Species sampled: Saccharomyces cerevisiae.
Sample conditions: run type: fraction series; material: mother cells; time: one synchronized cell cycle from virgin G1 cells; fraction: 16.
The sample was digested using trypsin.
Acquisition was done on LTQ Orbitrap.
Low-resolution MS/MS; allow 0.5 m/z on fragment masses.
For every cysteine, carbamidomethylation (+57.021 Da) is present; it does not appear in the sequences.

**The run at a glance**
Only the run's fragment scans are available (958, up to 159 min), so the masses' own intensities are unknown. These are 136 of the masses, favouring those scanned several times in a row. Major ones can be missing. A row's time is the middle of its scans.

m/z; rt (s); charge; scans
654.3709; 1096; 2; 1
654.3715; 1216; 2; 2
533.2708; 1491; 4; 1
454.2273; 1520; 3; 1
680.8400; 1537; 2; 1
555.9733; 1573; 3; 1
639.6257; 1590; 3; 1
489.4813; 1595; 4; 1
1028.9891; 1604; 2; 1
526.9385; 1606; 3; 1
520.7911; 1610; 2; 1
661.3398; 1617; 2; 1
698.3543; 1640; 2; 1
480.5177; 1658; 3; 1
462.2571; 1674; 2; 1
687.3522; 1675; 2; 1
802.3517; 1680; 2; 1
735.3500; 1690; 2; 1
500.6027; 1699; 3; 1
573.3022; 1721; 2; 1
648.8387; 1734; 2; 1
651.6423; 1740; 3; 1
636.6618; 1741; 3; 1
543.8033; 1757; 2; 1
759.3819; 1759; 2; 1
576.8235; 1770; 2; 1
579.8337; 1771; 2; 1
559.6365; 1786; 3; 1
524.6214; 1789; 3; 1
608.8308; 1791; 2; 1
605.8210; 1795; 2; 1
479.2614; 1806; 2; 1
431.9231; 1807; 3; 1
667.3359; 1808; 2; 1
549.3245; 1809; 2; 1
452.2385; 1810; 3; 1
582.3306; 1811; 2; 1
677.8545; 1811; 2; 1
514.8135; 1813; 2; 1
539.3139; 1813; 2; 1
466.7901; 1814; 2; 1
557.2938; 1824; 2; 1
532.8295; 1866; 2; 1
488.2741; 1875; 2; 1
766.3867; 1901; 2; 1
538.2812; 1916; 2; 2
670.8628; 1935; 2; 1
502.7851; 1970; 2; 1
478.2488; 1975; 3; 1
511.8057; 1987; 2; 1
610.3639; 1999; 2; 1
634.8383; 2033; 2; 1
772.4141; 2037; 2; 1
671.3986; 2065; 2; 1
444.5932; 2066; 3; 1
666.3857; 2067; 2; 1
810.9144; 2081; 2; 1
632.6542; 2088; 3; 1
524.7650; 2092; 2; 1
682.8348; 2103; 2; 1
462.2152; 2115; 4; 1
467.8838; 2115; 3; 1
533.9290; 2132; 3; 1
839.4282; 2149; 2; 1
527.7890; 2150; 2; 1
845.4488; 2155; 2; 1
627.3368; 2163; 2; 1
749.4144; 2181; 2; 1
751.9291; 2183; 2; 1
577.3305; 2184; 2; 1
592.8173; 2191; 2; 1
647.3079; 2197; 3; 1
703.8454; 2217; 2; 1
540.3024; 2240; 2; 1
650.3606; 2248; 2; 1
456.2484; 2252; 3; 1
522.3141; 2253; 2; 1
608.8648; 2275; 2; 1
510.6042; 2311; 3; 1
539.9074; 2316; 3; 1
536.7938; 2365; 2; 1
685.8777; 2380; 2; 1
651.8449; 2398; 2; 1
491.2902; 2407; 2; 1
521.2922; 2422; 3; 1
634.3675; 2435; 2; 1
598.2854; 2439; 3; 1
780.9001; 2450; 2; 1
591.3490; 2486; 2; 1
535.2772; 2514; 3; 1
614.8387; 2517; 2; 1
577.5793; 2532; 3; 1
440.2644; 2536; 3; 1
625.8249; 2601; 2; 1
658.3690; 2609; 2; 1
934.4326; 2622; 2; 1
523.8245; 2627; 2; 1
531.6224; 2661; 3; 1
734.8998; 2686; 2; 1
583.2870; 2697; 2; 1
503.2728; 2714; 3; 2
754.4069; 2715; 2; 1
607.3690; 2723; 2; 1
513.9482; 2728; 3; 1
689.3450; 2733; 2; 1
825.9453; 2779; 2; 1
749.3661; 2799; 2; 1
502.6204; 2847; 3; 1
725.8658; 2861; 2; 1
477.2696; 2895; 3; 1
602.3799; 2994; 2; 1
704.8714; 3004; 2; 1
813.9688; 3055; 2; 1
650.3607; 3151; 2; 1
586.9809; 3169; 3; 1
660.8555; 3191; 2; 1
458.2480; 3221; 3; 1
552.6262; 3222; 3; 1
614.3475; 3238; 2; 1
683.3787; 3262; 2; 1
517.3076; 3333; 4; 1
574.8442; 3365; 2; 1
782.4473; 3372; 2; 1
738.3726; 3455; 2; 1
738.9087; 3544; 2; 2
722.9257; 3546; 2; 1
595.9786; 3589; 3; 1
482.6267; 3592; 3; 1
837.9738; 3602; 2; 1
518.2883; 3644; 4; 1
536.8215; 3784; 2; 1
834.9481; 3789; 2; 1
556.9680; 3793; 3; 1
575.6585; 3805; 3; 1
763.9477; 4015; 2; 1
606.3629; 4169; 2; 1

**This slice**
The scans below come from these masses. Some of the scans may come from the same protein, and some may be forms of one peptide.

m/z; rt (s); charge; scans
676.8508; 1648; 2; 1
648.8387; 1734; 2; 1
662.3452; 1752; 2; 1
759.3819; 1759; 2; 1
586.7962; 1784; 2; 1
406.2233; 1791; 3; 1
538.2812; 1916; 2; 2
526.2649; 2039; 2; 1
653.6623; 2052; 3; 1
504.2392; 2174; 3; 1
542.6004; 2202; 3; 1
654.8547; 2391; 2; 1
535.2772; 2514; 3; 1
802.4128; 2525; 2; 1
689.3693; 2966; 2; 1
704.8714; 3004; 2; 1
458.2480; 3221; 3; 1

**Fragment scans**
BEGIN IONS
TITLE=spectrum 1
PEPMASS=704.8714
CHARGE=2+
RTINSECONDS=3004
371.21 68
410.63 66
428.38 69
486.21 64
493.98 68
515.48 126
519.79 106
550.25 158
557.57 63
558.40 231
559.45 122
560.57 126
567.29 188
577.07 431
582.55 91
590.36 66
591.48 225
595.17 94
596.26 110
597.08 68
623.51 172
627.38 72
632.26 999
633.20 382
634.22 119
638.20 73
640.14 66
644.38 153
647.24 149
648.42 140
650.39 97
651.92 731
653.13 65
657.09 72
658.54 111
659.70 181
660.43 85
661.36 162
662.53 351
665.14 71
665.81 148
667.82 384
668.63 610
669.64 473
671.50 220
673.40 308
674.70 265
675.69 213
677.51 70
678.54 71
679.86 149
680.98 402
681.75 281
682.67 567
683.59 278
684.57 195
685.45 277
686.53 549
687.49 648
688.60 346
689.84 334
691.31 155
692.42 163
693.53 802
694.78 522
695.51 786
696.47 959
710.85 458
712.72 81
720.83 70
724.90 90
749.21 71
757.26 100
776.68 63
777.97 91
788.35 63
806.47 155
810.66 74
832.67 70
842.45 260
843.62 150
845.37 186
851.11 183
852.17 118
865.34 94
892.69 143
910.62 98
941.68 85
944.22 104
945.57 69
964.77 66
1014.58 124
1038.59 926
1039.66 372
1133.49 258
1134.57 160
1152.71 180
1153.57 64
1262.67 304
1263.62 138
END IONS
Ions assigned: 558.40 y4+ | 695.51 y5+ | 842.45 y6+ | 941.68 y7+ | 1038.59 y8+ | 519.79 y8++ | 1152.71 y9+ | 577.07 y9++ | 371.21 b4+ | 567.29 b6+ | 1014.58 b9+ | 677.51 y5-H2O+ | 550.25 b6-NH3+ | 843.62 y6+ isotope | 1039.66 y8+ isotope | 1153.57 y9+ isotope
Proposed sequence: AGQNPVFHYLEK[Label:13C(6)]
Assignment confidence: 99%
From: Ingression protein 1 (INN1, P53901)

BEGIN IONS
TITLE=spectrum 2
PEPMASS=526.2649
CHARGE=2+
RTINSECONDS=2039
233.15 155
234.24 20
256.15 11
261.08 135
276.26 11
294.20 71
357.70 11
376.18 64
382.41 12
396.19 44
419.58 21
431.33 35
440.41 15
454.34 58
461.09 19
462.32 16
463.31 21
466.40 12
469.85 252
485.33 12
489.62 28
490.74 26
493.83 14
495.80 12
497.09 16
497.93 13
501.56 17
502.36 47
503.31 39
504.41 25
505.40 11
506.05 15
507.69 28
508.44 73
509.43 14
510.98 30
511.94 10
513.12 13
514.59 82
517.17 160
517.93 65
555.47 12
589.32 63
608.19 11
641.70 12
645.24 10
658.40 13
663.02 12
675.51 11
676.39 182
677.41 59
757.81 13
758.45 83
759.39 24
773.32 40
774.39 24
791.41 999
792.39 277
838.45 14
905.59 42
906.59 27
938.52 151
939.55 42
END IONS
Ions assigned: 294.20 y2+ | 431.33 y3+ | 502.36 y4+ | 589.32 y5+ | 676.39 y6+ | 791.41 y7+ | 396.19 y7++ | 938.52 y8+ | 469.85 y8++ | 261.08 b2+ | 376.18 b3+ | 463.31 b4+ | 758.45 b7+ | 905.59 b8+ | 773.32 y7-H2O+ | 233.15 a2+ | 517.17 precursor-H2O++ | 677.41 y6+ isotope | 759.39 b7+ isotope | 792.39 y7+ isotope | 906.59 b8+ isotope | 939.55 y8+ isotope
Proposed sequence: IFDSSAHFK
Assignment confidence: 99%
From: Nucleoporin POM152 (POM152, P39685)

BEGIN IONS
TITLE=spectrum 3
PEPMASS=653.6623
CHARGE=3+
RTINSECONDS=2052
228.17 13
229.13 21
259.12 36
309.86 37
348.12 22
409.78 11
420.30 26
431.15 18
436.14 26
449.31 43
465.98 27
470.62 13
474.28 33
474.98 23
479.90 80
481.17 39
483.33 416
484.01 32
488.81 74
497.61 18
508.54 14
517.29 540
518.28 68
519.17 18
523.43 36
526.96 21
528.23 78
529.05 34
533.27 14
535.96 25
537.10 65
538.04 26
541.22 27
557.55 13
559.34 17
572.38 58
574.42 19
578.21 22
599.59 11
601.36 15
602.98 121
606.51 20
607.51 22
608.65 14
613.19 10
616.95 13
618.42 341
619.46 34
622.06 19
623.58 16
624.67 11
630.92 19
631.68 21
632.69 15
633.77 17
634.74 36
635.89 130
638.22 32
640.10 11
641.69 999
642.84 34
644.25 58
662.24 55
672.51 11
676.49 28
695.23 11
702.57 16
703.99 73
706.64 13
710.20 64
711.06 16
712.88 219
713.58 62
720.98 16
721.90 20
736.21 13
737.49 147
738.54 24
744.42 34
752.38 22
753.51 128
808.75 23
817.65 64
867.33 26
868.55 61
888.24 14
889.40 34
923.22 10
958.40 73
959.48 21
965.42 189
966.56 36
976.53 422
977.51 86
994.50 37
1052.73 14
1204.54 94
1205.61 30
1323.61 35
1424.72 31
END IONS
Ions assigned: 737.49 y7+ | 868.55 y8+ | 965.42 y9+ | 483.33 y9++ | 526.96 y10++ | 753.51 y15++ | 817.65 y16++ | 541.22 b5+ | 994.50 b10+ | 976.53 b10-H2O+ | 1204.54 b12-H2O+ | 602.98 b12-H2O++ | 738.54 y7+ isotope | 966.56 y9+ isotope | 977.51 b10-H2O+ isotope
Proposed sequence: EPVQSSAHASPMLTPSGTR[Label:13C(6)]
Assignment confidence: 95%
From: UBX domain-containing protein 7 (UBX7, P38349)

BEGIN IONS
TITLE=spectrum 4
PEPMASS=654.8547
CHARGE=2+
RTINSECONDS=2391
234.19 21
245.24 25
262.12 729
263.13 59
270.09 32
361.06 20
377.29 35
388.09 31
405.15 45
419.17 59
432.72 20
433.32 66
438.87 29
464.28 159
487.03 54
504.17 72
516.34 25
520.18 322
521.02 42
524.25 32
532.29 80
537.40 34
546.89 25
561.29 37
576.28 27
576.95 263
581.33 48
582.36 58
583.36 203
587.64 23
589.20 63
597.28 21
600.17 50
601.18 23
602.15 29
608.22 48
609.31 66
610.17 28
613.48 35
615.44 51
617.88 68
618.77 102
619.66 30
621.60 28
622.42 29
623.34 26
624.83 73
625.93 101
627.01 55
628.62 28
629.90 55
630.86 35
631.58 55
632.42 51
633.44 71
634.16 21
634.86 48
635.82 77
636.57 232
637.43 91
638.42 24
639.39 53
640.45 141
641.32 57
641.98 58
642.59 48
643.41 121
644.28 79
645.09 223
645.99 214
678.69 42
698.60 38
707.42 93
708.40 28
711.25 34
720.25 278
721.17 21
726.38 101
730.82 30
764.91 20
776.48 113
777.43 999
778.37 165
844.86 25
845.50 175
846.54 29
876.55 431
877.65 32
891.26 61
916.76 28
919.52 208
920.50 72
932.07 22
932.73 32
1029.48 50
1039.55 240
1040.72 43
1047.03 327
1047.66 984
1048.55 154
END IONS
Ions assigned: 583.36 y5+ | 777.43 y7+ | 876.55 y8+ | 1039.55 y9+ | 520.18 y9++ | 576.95 y10++ | 433.32 b4+ | 532.29 b5+ | 726.38 b7+ | 778.37 y7+ isotope | 877.65 y8+ isotope | 1040.72 y9+ isotope
Proposed sequence: GVIYVGHLSDSR[Label:13C(6)]
Assignment confidence: 99%
From: rRNA biogenesis protein RRP5 (RRP5, Q05022)

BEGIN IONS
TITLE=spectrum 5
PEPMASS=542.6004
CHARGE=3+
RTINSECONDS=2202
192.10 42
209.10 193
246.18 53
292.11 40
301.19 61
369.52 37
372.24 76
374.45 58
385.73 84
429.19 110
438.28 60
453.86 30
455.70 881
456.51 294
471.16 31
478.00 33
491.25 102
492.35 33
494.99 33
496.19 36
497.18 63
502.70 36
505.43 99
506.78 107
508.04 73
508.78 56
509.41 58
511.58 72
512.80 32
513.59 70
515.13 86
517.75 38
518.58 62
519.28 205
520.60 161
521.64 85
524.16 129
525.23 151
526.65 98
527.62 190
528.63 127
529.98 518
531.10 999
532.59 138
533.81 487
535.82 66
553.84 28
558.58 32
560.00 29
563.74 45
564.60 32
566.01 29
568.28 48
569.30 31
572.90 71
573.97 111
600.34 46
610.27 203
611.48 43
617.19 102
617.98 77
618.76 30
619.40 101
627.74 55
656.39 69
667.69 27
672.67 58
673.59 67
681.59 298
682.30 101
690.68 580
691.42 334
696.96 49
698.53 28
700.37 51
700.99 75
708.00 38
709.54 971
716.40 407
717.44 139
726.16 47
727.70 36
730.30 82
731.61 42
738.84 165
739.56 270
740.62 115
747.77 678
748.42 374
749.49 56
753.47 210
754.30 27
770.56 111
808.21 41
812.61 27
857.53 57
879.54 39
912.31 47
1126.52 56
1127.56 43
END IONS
Ions assigned: 497.18 y4+ | 610.27 y5+ | 374.45 y6++ | 455.70 y7++ | 1126.52 y9+ | 709.54 y11++ | 519.28 y12+++ | 209.10 b2+ | 372.24 b3+ | 716.40 b6+ | 879.54 b7+ | 508.78 b8++ | 717.44 b6+ isotope | 1127.56 y9+ isotope
Proposed sequence: AHYQTDYHLMNVK[Label:13C(6)]
Assignment confidence: 99%
From: tRNA endonuclease VMS1 (VMS1, Q04311)

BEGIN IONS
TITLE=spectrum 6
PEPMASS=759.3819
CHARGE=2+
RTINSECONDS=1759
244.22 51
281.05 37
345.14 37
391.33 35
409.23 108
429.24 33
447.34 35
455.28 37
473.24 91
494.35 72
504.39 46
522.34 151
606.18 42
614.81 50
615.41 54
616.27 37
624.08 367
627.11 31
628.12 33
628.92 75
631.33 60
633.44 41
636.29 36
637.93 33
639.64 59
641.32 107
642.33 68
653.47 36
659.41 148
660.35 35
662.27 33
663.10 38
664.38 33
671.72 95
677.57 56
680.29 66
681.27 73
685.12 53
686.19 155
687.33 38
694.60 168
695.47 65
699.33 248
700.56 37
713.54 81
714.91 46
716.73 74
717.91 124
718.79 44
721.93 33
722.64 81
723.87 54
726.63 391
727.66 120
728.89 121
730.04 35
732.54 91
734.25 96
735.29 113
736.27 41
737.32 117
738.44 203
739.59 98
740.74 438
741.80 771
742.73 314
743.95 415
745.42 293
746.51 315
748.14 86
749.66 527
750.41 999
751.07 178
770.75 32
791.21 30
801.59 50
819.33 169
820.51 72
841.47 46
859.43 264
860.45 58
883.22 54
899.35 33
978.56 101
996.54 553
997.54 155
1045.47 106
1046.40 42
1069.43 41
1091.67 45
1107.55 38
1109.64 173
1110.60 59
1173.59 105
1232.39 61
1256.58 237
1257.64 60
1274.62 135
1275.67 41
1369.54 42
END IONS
Ions assigned: 345.14 y3+ | 473.24 y5+ | 699.33 y7+ | 859.43 y8+ | 996.54 y9+ | 1109.64 y10+ | 624.08 y11++ | 409.23 b4+ | 522.34 b5+ | 659.41 b6+ | 819.33 b7+ | 1045.47 b9+ | 1173.59 b11+ | 1274.62 b12+ | 455.28 y5-H2O+ | 841.47 y8-H2O+ | 978.56 y9-H2O+ | 391.33 b4-H2O+ | 504.39 b5-H2O+ | 641.32 b6-H2O+ | 1256.58 b12-H2O+ | 494.35 a5+ | 631.33 a6+ | 750.41 precursor-H2O++ | 660.35 b6+ isotope | 820.51 b7+ isotope | 860.45 y8+ isotope | 997.54 y9+ isotope | 1046.40 b9+ isotope | 1110.60 y10+ isotope | 1257.64 b12-H2O+ isotope | 1275.67 b12+ isotope
Proposed sequence: ASIHLHCPEGATPK
Assignment confidence: 99%
From: Lon protease homolog, mitochondrial (PIM1, P36775)

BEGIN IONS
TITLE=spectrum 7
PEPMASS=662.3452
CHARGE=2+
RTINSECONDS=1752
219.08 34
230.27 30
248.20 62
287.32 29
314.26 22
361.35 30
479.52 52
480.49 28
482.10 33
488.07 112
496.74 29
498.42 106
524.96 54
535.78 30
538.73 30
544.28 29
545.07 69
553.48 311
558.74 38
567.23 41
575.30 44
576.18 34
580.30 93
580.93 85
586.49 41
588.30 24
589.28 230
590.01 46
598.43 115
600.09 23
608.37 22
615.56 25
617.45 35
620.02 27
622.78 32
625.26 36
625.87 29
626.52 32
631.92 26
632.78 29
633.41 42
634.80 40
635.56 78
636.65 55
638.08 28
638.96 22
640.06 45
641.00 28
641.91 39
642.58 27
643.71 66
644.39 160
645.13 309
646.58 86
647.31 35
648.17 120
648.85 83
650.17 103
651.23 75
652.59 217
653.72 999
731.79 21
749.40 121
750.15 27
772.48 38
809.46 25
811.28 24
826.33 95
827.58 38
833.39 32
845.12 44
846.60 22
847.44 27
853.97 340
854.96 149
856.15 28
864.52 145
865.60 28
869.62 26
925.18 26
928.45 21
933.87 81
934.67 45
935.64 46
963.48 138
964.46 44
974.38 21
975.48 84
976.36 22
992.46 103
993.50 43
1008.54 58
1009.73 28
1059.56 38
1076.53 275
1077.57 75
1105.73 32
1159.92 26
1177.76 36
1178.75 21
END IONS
Ions assigned: 248.20 y2+ | 361.35 y3+ | 498.42 y4+ | 749.40 y6+ | 864.52 y7+ | 992.46 y8+ | 553.48 y9++ | 219.08 b2+ | 575.30 b5+ | 826.33 b7+ | 963.48 b8+ | 1076.53 b9+ | 617.45 y5-H2O+ | 847.44 y7-NH3+ | 975.48 y8-NH3+ | 314.26 b3-H2O+ | 809.46 b7-NH3+ | 1059.56 b9-NH3+ | 589.28 b10++ or y10++ | 653.72 precursor-H2O++ | 865.60 y7+ isotope | 964.46 b8+ isotope | 976.36 y8-NH3+ isotope | 993.50 y8+ isotope | 1077.57 b9+ isotope
Proposed sequence: FAIQDNHHITK
Assignment confidence: 99%
From: Nucleoporin POM152 (POM152, P39685)

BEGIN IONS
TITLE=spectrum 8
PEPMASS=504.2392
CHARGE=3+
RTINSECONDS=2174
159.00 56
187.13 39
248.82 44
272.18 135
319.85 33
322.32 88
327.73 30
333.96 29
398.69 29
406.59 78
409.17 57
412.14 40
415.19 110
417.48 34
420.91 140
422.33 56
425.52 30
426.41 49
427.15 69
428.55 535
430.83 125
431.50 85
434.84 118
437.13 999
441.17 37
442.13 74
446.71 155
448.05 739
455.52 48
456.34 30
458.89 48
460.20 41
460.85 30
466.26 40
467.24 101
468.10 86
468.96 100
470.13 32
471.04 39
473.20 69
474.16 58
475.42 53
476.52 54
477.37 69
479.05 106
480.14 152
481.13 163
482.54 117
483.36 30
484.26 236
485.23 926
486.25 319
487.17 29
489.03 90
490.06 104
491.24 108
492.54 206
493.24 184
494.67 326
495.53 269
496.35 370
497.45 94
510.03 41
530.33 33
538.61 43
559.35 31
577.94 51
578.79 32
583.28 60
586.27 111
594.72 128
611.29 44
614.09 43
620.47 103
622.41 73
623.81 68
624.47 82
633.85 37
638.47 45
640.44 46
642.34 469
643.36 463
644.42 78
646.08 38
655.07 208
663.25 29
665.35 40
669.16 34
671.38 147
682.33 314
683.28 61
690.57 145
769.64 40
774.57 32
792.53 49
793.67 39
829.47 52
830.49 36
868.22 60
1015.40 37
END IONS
Ions assigned: 272.18 y2+ | 409.17 y3+ | 496.35 y4+ | 829.47 y6+ | 415.19 y6++ | 586.27 y9++ | 655.07 y10++ | 437.13 y10+++ | 690.57 y11++ | 583.28 b5+ | 682.33 b6+ | 434.84 b7++ | 1015.40 b8+ | 620.47 b10++ | 322.32 y5++ or b3-H2O+ | 497.45 y4+ isotope | 683.28 b6+ isotope | 830.49 y6+ isotope
Proposed sequence: MAHENVWFSHPR
Assignment confidence: 99%
From: Small ribosomal subunit protein uS14B (RPS29B, P41058) (or a close relative)

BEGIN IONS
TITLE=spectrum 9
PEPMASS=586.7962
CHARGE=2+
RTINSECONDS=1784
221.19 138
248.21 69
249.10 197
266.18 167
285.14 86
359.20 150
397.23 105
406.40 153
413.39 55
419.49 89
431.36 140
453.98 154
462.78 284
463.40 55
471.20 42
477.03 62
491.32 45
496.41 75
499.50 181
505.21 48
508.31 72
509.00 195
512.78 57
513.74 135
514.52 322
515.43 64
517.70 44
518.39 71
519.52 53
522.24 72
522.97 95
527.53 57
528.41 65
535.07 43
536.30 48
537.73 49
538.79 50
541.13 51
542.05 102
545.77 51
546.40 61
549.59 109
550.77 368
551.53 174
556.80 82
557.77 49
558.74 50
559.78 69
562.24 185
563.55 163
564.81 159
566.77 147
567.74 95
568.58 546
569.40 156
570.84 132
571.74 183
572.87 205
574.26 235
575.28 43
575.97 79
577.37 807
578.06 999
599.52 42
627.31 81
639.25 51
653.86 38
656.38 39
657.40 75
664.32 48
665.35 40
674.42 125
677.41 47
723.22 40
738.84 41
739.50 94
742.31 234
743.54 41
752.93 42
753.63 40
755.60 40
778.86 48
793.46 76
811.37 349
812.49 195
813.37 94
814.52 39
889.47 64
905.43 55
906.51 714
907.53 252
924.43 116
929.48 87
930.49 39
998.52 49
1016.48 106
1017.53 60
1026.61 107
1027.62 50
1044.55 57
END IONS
Ions assigned: 431.36 y3+ | 546.40 y4+ | 674.42 y5+ | 811.37 y6+ | 406.40 y6++ | 924.43 y7+ | 462.78 y7++ | 249.10 b2+ | 627.31 b5+ | 742.31 b6+ | 889.47 b7+ | 1026.61 b8+ | 266.18 y2-H2O+ | 656.38 y5-H2O+ | 221.19 a2+ | 578.06 precursor-H2O++ | 812.49 y6+ isotope | 1027.62 b8+ isotope
Proposed sequence: TFIHQDFHK
Assignment confidence: 99%
From: Transcriptional regulatory protein DEP1 (DEP1, P31385)

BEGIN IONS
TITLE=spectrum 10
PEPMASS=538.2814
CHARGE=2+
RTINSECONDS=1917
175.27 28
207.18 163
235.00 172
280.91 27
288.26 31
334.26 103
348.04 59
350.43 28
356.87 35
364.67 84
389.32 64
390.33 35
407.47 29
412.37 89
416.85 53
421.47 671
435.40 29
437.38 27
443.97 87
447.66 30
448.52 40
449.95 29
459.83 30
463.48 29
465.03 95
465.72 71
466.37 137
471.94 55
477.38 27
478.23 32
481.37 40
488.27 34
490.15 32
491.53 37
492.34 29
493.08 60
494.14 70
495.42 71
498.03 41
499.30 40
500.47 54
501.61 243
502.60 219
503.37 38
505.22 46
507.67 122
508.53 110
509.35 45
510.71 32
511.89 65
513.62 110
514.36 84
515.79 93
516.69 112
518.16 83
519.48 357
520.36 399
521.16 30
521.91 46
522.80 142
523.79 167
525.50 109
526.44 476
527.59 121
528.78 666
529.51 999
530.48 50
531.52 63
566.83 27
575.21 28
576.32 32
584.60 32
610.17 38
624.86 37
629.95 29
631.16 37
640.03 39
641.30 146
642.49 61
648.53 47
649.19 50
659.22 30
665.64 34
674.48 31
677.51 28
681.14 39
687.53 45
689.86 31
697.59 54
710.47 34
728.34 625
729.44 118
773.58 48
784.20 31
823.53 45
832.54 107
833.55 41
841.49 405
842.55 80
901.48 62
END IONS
Ions assigned: 288.26 y2+ | 389.32 y3+ | 526.44 y4+ | 641.30 y5+ | 728.34 y6+ | 364.67 y6++ | 841.49 y7+ | 421.47 y7++ | 235.00 b2+ | 901.48 b8+ | 412.37 y7-H2O++ | 207.18 a2+ | 529.51 precursor-H2O++ | 527.59 y4+ isotope | 642.49 y5+ isotope | 729.44 y6+ isotope | 842.55 y7+ isotope
Proposed sequence: AYLSDHTLR
Assignment confidence: 99%
From: tRNA (guanosine(18)-2'-O)-methyltransferase (TRM3, Q07527)

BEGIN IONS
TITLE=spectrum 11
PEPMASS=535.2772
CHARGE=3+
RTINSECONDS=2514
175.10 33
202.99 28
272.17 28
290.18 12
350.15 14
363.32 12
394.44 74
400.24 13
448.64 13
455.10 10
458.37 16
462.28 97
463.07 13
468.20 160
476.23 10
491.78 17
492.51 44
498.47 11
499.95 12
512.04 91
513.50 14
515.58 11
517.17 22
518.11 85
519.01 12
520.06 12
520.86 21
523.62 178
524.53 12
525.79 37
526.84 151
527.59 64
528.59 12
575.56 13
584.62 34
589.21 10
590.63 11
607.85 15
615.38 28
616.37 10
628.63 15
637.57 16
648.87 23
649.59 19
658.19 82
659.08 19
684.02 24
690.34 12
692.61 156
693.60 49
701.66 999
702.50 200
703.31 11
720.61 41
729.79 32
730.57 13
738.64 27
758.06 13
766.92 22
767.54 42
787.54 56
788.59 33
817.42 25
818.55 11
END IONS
Ions assigned: 787.54 y7+ | 394.44 y7++ | 526.84 y9++ | 584.62 y10++ | 658.19 y11++ | 701.66 y12++ | 468.20 y12+++ | 766.92 y13++ | 512.04 y13+++ | 202.99 b2+ | 817.42 b7+ | 692.61 y12-H2O++ | 272.17 b3-H2O+ | 175.10 a2+ | 462.28 y12-H2O+++ or y12-NH3+++ | 518.11 y9-H2O++ or y9-NH3++ | 788.59 y7+ isotope | 818.55 b7+ isotope
Proposed sequence: AMSFDHKPTLLSEK
Assignment confidence: 99%
From: Protein phosphatase 2C homolog 3 (PTC3, P34221)

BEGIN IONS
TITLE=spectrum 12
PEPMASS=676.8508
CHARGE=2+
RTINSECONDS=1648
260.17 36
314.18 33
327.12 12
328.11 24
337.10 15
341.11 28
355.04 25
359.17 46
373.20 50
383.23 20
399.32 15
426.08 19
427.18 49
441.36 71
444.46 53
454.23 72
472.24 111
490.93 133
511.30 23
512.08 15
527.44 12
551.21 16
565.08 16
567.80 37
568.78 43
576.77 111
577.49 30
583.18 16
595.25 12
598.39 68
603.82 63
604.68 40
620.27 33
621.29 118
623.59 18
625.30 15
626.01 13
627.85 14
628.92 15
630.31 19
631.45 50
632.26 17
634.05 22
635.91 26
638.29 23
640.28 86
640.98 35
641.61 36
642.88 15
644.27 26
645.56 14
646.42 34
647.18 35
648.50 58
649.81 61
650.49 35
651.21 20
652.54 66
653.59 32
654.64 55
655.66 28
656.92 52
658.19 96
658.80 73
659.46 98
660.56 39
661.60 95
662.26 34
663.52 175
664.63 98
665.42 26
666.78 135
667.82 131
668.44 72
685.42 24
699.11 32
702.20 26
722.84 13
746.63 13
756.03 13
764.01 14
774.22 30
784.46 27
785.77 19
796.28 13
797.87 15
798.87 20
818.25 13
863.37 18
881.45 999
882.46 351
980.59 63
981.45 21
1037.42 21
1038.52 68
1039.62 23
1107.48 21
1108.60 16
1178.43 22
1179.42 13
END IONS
Ions assigned: 383.23 y3+ | 511.30 y4+ | 598.39 y5+ | 685.42 y6+ | 784.46 y7+ | 881.45 y8+ | 980.59 y9+ | 490.93 y9++ | 576.77 y11++ | 373.20 b4+ | 472.24 b5+ | 454.23 b5-H2O+ | 650.49 b7-H2O+ | 882.46 y8+ isotope | 981.45 y9+ isotope
Proposed sequence: LSGDVPVSSQHAR
Assignment confidence: 99%
From: Protein BNI1 (BNI1, P41832)

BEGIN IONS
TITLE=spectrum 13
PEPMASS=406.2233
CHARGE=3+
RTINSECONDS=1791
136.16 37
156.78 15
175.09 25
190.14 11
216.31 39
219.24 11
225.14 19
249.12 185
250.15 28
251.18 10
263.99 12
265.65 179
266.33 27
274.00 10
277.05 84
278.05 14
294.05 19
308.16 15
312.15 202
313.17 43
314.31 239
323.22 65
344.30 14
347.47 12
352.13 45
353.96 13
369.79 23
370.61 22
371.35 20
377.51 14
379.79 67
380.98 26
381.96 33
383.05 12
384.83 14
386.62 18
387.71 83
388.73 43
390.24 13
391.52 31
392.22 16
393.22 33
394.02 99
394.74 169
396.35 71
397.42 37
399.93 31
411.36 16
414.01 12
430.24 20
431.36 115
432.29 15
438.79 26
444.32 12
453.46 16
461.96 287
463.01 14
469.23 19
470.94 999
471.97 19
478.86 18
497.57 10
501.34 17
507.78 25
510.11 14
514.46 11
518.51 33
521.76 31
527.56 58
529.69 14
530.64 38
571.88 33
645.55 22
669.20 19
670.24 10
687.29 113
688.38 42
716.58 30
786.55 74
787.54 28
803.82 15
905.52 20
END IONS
Ions assigned: 431.36 y3+ | 265.65 y4++ | 645.55 y5+ | 323.22 y5++ | 716.58 y6+ | 470.94 y8++ | 527.56 y9++ | 277.05 b2+ | 687.29 b6+ | 461.96 y8-H2O++ | 396.35 b3-H2O+ | 249.12 a2+ | 314.31 y5-H2O++ or y8+++ | 432.29 y3+ isotope | 688.38 b6+ isotope
Proposed sequence: YIHSADVIHR[Label:13C(6)]
Assignment confidence: 50%
Next best: YIHSADVLHR[Label:13C(6)] (50%)
The I/L forms fit the peaks equally well.
From: Mitogen-activated protein kinase SLT2/MPK1 (SLT2, Q00772) (or a close relative)

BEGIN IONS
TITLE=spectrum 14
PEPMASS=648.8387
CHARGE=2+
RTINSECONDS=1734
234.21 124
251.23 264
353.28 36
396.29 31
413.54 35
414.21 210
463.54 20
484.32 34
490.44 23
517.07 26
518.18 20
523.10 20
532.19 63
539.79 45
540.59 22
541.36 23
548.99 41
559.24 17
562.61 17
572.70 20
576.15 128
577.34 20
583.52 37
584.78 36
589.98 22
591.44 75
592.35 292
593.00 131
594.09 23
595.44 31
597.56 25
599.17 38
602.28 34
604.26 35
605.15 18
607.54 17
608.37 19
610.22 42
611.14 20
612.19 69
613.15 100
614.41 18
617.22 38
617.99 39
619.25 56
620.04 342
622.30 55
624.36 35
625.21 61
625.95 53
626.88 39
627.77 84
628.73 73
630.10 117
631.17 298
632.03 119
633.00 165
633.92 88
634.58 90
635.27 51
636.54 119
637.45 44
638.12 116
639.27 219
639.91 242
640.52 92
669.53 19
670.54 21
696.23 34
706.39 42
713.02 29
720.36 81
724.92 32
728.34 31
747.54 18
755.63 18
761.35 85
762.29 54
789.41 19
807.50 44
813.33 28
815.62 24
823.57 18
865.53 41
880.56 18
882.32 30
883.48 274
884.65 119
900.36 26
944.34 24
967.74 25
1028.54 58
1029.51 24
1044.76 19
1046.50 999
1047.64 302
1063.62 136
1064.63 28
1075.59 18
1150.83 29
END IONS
Ions assigned: 353.28 y3+ | 490.44 y4+ | 591.44 y5+ | 720.36 y6+ | 883.48 y7+ | 1046.50 y8+ | 592.35 y9++ | 251.23 b2+ | 414.21 b3+ | 706.39 b5+ | 807.50 b6+ | 944.34 b7+ | 865.53 y7-H2O+ | 1028.54 y8-H2O+ | 396.29 b3-H2O+ | 639.91 precursor-H2O++ | 884.65 y7+ isotope | 1047.64 y8+ isotope
Proposed sequence: IHYYETHLSK[Label:13C(6)]
Assignment confidence: 99%
From: Bud site selection protein 22 (BUD22, Q04347)

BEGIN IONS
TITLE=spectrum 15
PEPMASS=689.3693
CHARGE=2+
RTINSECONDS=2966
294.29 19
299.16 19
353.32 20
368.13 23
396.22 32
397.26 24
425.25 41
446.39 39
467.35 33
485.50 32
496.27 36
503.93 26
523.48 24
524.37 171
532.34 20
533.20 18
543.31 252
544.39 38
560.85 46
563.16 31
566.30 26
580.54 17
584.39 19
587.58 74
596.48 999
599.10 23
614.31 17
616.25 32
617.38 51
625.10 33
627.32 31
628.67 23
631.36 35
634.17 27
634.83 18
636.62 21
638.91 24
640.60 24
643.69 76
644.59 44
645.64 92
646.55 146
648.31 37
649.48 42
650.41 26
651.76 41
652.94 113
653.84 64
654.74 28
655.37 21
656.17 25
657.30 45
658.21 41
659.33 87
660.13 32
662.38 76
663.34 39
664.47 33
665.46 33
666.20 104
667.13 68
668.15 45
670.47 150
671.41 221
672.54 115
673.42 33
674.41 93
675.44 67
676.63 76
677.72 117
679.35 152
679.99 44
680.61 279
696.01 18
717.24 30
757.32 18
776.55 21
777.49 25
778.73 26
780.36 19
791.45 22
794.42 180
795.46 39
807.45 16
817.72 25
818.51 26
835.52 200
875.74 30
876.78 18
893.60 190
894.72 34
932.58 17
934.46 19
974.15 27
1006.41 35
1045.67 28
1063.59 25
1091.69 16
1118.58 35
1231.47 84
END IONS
Ions assigned: 446.39 y3+ | 543.31 y4+ | 794.42 y6+ | 893.60 y7+ | 1063.59 y9+ | 596.48 y11++ | 584.39 b7+ | 835.52 b9+ | 1118.58 b11+ | 1231.47 b12+ | 662.38 y5-H2O+ | 777.49 y6-NH3+ | 467.35 b6-H2O+ | 566.30 b7-H2O+ | 818.51 b9-NH3+ | 670.47 a8+ | 544.39 y4+ isotope | 795.46 y6+ isotope | 894.72 y7+ isotope
Proposed sequence: ADAGGLVNHPWLK
Assignment confidence: 99%
From: Serine/threonine-protein kinase SKY1 (SKY1, Q03656)

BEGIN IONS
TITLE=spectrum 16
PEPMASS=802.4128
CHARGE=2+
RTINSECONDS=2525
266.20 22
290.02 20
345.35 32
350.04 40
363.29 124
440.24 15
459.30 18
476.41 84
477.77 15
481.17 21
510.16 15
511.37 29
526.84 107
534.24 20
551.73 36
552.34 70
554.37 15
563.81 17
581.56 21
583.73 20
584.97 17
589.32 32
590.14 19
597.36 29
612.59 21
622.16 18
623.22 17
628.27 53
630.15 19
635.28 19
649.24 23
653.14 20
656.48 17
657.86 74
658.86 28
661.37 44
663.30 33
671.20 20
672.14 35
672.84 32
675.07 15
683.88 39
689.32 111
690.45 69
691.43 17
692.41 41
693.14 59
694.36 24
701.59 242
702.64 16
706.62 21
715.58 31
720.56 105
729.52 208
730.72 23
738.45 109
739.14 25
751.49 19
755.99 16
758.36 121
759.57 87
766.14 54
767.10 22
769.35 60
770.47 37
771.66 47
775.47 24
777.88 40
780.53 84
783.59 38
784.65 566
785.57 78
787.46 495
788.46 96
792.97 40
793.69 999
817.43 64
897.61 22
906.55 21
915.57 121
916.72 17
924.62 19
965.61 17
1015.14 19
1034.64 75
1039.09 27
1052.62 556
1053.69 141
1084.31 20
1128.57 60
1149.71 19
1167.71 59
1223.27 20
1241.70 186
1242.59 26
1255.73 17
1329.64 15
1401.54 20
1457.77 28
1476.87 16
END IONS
Same neutral mass as scan 11, in a different charge state and at about the same time. Recurring here: scan 11's b7+, y7+, y9++, y11++ and y12++.
Ions assigned: 363.29 y3+ | 476.41 y4+ | 589.32 y5+ | 690.45 y6+ | 787.46 y7+ | 915.57 y8+ | 1052.62 y9+ | 526.84 y9++ | 1167.71 y10+ | 657.86 y11++ | 701.59 y12++ | 552.34 b5+ | 689.32 b6+ | 817.43 b7+ | 1128.57 b10+ | 1241.70 b11+ | 1457.77 b13+ | 729.52 b13++ | 897.61 y8-H2O+ | 1034.64 y9-H2O+ | 720.56 b13-H2O++ | 661.37 a6+ | 793.69 precursor-H2O++ | 691.43 y6+ isotope | 788.46 y7+ isotope | 916.72 y8+ isotope | 1053.69 y9+ isotope | 1242.59 b11+ isotope
Proposed sequence: AMSFDHKPTLLSEK
Assignment confidence: 99%
From: Protein phosphatase 2C homolog 3 (PTC3, P34221)

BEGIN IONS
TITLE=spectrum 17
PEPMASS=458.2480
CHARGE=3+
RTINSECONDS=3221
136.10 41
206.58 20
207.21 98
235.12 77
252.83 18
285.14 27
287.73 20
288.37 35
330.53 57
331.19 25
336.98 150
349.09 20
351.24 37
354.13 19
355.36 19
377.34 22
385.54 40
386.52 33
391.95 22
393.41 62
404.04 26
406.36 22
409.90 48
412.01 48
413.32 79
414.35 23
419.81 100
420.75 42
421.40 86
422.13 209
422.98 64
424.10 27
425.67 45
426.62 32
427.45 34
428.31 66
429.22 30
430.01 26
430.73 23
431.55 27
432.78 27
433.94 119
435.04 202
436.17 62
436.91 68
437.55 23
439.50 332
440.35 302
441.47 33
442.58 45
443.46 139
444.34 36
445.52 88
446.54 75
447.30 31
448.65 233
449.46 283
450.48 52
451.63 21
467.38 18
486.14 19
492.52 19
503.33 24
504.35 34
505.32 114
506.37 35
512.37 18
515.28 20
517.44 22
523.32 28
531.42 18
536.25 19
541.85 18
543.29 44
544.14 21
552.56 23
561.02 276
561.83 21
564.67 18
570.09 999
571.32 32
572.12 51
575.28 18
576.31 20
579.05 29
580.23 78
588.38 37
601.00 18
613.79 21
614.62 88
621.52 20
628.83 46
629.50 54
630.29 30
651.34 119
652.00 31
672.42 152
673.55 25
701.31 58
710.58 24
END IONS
Ions assigned: 504.35 y4+ | 672.42 y6+ | 336.98 y6++ | 505.32 y9++ | 570.09 y10++ | 651.34 y11++ | 235.12 b2+ | 701.31 b6+ | 561.02 y10-H2O++ | 207.21 a2+ | 435.04 b8++ or y11+++ | 136.10 imm. Y | 673.55 y6+ isotope
Proposed sequence: AYESHLPAPLFK
Assignment confidence: 99%
From: Ferulic acid decarboxylase 1 (FDC1, Q03034)

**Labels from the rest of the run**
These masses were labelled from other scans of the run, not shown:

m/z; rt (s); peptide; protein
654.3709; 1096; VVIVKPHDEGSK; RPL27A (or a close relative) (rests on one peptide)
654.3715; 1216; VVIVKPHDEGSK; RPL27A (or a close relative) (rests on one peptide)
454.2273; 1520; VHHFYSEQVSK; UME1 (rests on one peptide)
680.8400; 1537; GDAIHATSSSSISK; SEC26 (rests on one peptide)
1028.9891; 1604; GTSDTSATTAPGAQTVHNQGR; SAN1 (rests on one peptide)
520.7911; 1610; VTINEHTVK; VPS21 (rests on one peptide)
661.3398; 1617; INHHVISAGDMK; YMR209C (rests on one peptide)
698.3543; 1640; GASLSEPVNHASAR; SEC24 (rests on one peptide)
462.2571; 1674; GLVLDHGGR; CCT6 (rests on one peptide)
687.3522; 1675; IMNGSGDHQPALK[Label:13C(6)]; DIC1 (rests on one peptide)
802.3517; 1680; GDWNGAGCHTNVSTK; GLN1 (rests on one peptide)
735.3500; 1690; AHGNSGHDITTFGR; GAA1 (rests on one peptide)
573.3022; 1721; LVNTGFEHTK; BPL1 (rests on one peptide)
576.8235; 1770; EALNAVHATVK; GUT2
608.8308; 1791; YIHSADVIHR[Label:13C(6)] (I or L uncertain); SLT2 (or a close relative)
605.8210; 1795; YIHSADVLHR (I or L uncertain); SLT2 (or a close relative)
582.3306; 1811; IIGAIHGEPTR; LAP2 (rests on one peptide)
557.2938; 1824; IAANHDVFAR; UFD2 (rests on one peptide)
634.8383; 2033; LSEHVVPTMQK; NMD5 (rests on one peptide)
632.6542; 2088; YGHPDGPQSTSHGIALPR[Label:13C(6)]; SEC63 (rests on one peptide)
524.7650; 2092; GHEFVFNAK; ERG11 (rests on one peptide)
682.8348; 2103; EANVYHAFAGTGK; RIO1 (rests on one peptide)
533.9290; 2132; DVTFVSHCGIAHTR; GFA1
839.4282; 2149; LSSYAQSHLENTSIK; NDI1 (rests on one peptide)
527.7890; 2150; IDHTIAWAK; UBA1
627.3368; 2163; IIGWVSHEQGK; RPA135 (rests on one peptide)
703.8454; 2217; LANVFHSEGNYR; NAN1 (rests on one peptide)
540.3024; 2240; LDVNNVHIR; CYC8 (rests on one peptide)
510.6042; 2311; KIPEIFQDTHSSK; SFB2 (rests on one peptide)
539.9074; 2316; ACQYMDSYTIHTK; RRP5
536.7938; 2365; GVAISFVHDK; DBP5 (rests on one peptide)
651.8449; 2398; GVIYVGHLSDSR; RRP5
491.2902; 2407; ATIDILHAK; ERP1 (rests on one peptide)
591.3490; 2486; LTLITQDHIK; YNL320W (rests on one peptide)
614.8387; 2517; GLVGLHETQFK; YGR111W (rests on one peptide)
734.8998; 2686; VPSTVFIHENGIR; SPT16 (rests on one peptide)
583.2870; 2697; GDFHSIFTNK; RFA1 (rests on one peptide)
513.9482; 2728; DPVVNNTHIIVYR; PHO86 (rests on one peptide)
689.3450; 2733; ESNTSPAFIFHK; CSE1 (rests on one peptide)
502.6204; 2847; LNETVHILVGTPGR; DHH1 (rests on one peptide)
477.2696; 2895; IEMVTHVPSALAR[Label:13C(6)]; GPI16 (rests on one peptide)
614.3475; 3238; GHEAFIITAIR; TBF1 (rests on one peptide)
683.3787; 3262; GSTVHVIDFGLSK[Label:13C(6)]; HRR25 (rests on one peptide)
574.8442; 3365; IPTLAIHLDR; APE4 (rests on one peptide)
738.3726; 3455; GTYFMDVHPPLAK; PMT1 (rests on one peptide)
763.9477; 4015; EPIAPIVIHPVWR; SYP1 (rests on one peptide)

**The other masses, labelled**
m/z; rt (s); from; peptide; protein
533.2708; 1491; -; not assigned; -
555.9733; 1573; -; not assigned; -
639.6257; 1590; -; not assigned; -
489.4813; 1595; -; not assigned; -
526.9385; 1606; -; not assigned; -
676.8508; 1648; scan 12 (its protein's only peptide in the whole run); LSGDVPVSSQHAR; BNI1 (rests on one peptide)
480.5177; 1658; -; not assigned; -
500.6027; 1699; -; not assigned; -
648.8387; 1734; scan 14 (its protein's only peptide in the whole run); IHYYETHLSK[Label:13C(6)]; BUD22 (rests on one peptide)
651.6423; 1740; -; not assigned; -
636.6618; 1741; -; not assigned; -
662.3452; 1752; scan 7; FAIQDNHHITK; POM152
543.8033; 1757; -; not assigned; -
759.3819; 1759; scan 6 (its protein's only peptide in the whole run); ASIHLHCPEGATPK; PIM1 (rests on one peptide)
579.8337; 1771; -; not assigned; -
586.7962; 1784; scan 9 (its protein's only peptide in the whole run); TFIHQDFHK; DEP1 (rests on one peptide)
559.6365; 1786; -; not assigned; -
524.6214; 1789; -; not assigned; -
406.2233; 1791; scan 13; YIHSADVIHR[Label:13C(6)] (I or L uncertain); SLT2 (or a close relative)
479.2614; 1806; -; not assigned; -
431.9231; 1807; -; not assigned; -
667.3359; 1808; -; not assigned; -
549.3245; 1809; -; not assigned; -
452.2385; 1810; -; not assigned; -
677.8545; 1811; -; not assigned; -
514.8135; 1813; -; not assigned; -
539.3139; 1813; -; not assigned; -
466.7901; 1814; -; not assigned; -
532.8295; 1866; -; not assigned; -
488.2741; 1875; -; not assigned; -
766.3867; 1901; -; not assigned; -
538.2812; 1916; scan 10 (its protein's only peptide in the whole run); AYLSDHTLR; TRM3 (rests on one peptide)
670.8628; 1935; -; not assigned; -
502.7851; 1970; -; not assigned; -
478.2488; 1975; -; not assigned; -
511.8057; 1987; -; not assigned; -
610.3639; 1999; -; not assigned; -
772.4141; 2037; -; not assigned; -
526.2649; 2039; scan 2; IFDSSAHFK; POM152
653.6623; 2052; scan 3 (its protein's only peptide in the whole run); EPVQSSAHASPMLTPSGTR[Label:13C(6)]; UBX7 (rests on one peptide)
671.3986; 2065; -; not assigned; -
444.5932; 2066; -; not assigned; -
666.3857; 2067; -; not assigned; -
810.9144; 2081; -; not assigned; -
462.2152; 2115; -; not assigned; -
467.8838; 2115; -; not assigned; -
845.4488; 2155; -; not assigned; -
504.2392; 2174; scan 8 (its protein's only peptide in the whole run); MAHENVWFSHPR; RPS29B (or a close relative) (rests on one peptide)
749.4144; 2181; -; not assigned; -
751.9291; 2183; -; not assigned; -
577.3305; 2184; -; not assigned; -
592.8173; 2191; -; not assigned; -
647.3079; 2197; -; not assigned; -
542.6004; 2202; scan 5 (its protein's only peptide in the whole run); AHYQTDYHLMNVK[Label:13C(6)]; VMS1 (rests on one peptide)
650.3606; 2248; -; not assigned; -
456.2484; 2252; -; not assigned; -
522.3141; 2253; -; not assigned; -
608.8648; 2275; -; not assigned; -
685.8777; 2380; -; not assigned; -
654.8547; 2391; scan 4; GVIYVGHLSDSR[Label:13C(6)]; RRP5
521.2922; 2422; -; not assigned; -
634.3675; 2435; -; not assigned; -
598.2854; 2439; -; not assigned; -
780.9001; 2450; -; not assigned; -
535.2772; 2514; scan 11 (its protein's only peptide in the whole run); AMSFDHKPTLLSEK; PTC3 (rests on one peptide)
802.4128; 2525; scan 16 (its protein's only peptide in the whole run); AMSFDHKPTLLSEK; PTC3 (rests on one peptide)
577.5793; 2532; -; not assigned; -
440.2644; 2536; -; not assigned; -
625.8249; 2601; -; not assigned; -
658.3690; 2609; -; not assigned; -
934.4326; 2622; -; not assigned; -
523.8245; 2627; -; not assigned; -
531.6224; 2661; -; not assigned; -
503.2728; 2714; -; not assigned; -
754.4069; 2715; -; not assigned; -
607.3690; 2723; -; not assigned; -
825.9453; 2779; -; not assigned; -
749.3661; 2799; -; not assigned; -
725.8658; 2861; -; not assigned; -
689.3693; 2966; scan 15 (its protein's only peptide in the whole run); ADAGGLVNHPWLK; SKY1 (rests on one peptide)
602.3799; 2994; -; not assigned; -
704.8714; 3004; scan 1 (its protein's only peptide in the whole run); AGQNPVFHYLEK[Label:13C(6)]; INN1 (rests on one peptide)
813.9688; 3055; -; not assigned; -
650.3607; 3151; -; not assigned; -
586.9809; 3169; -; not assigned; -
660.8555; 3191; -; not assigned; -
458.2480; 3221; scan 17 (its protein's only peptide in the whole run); AYESHLPAPLFK; FDC1 (rests on one peptide)
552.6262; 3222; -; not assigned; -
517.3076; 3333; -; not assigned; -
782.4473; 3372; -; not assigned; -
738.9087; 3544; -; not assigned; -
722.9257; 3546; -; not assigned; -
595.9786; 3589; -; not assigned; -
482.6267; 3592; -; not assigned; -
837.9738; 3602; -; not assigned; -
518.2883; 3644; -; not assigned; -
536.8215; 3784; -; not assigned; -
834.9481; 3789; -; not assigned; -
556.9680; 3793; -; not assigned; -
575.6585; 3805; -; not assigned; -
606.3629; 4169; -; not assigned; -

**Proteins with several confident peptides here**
- Scans 2 and 7: 2 peptides of Nucleoporin POM152 (POM152, P39685). These scans cover residues 229-237 and 923-933 of its 1337 residues.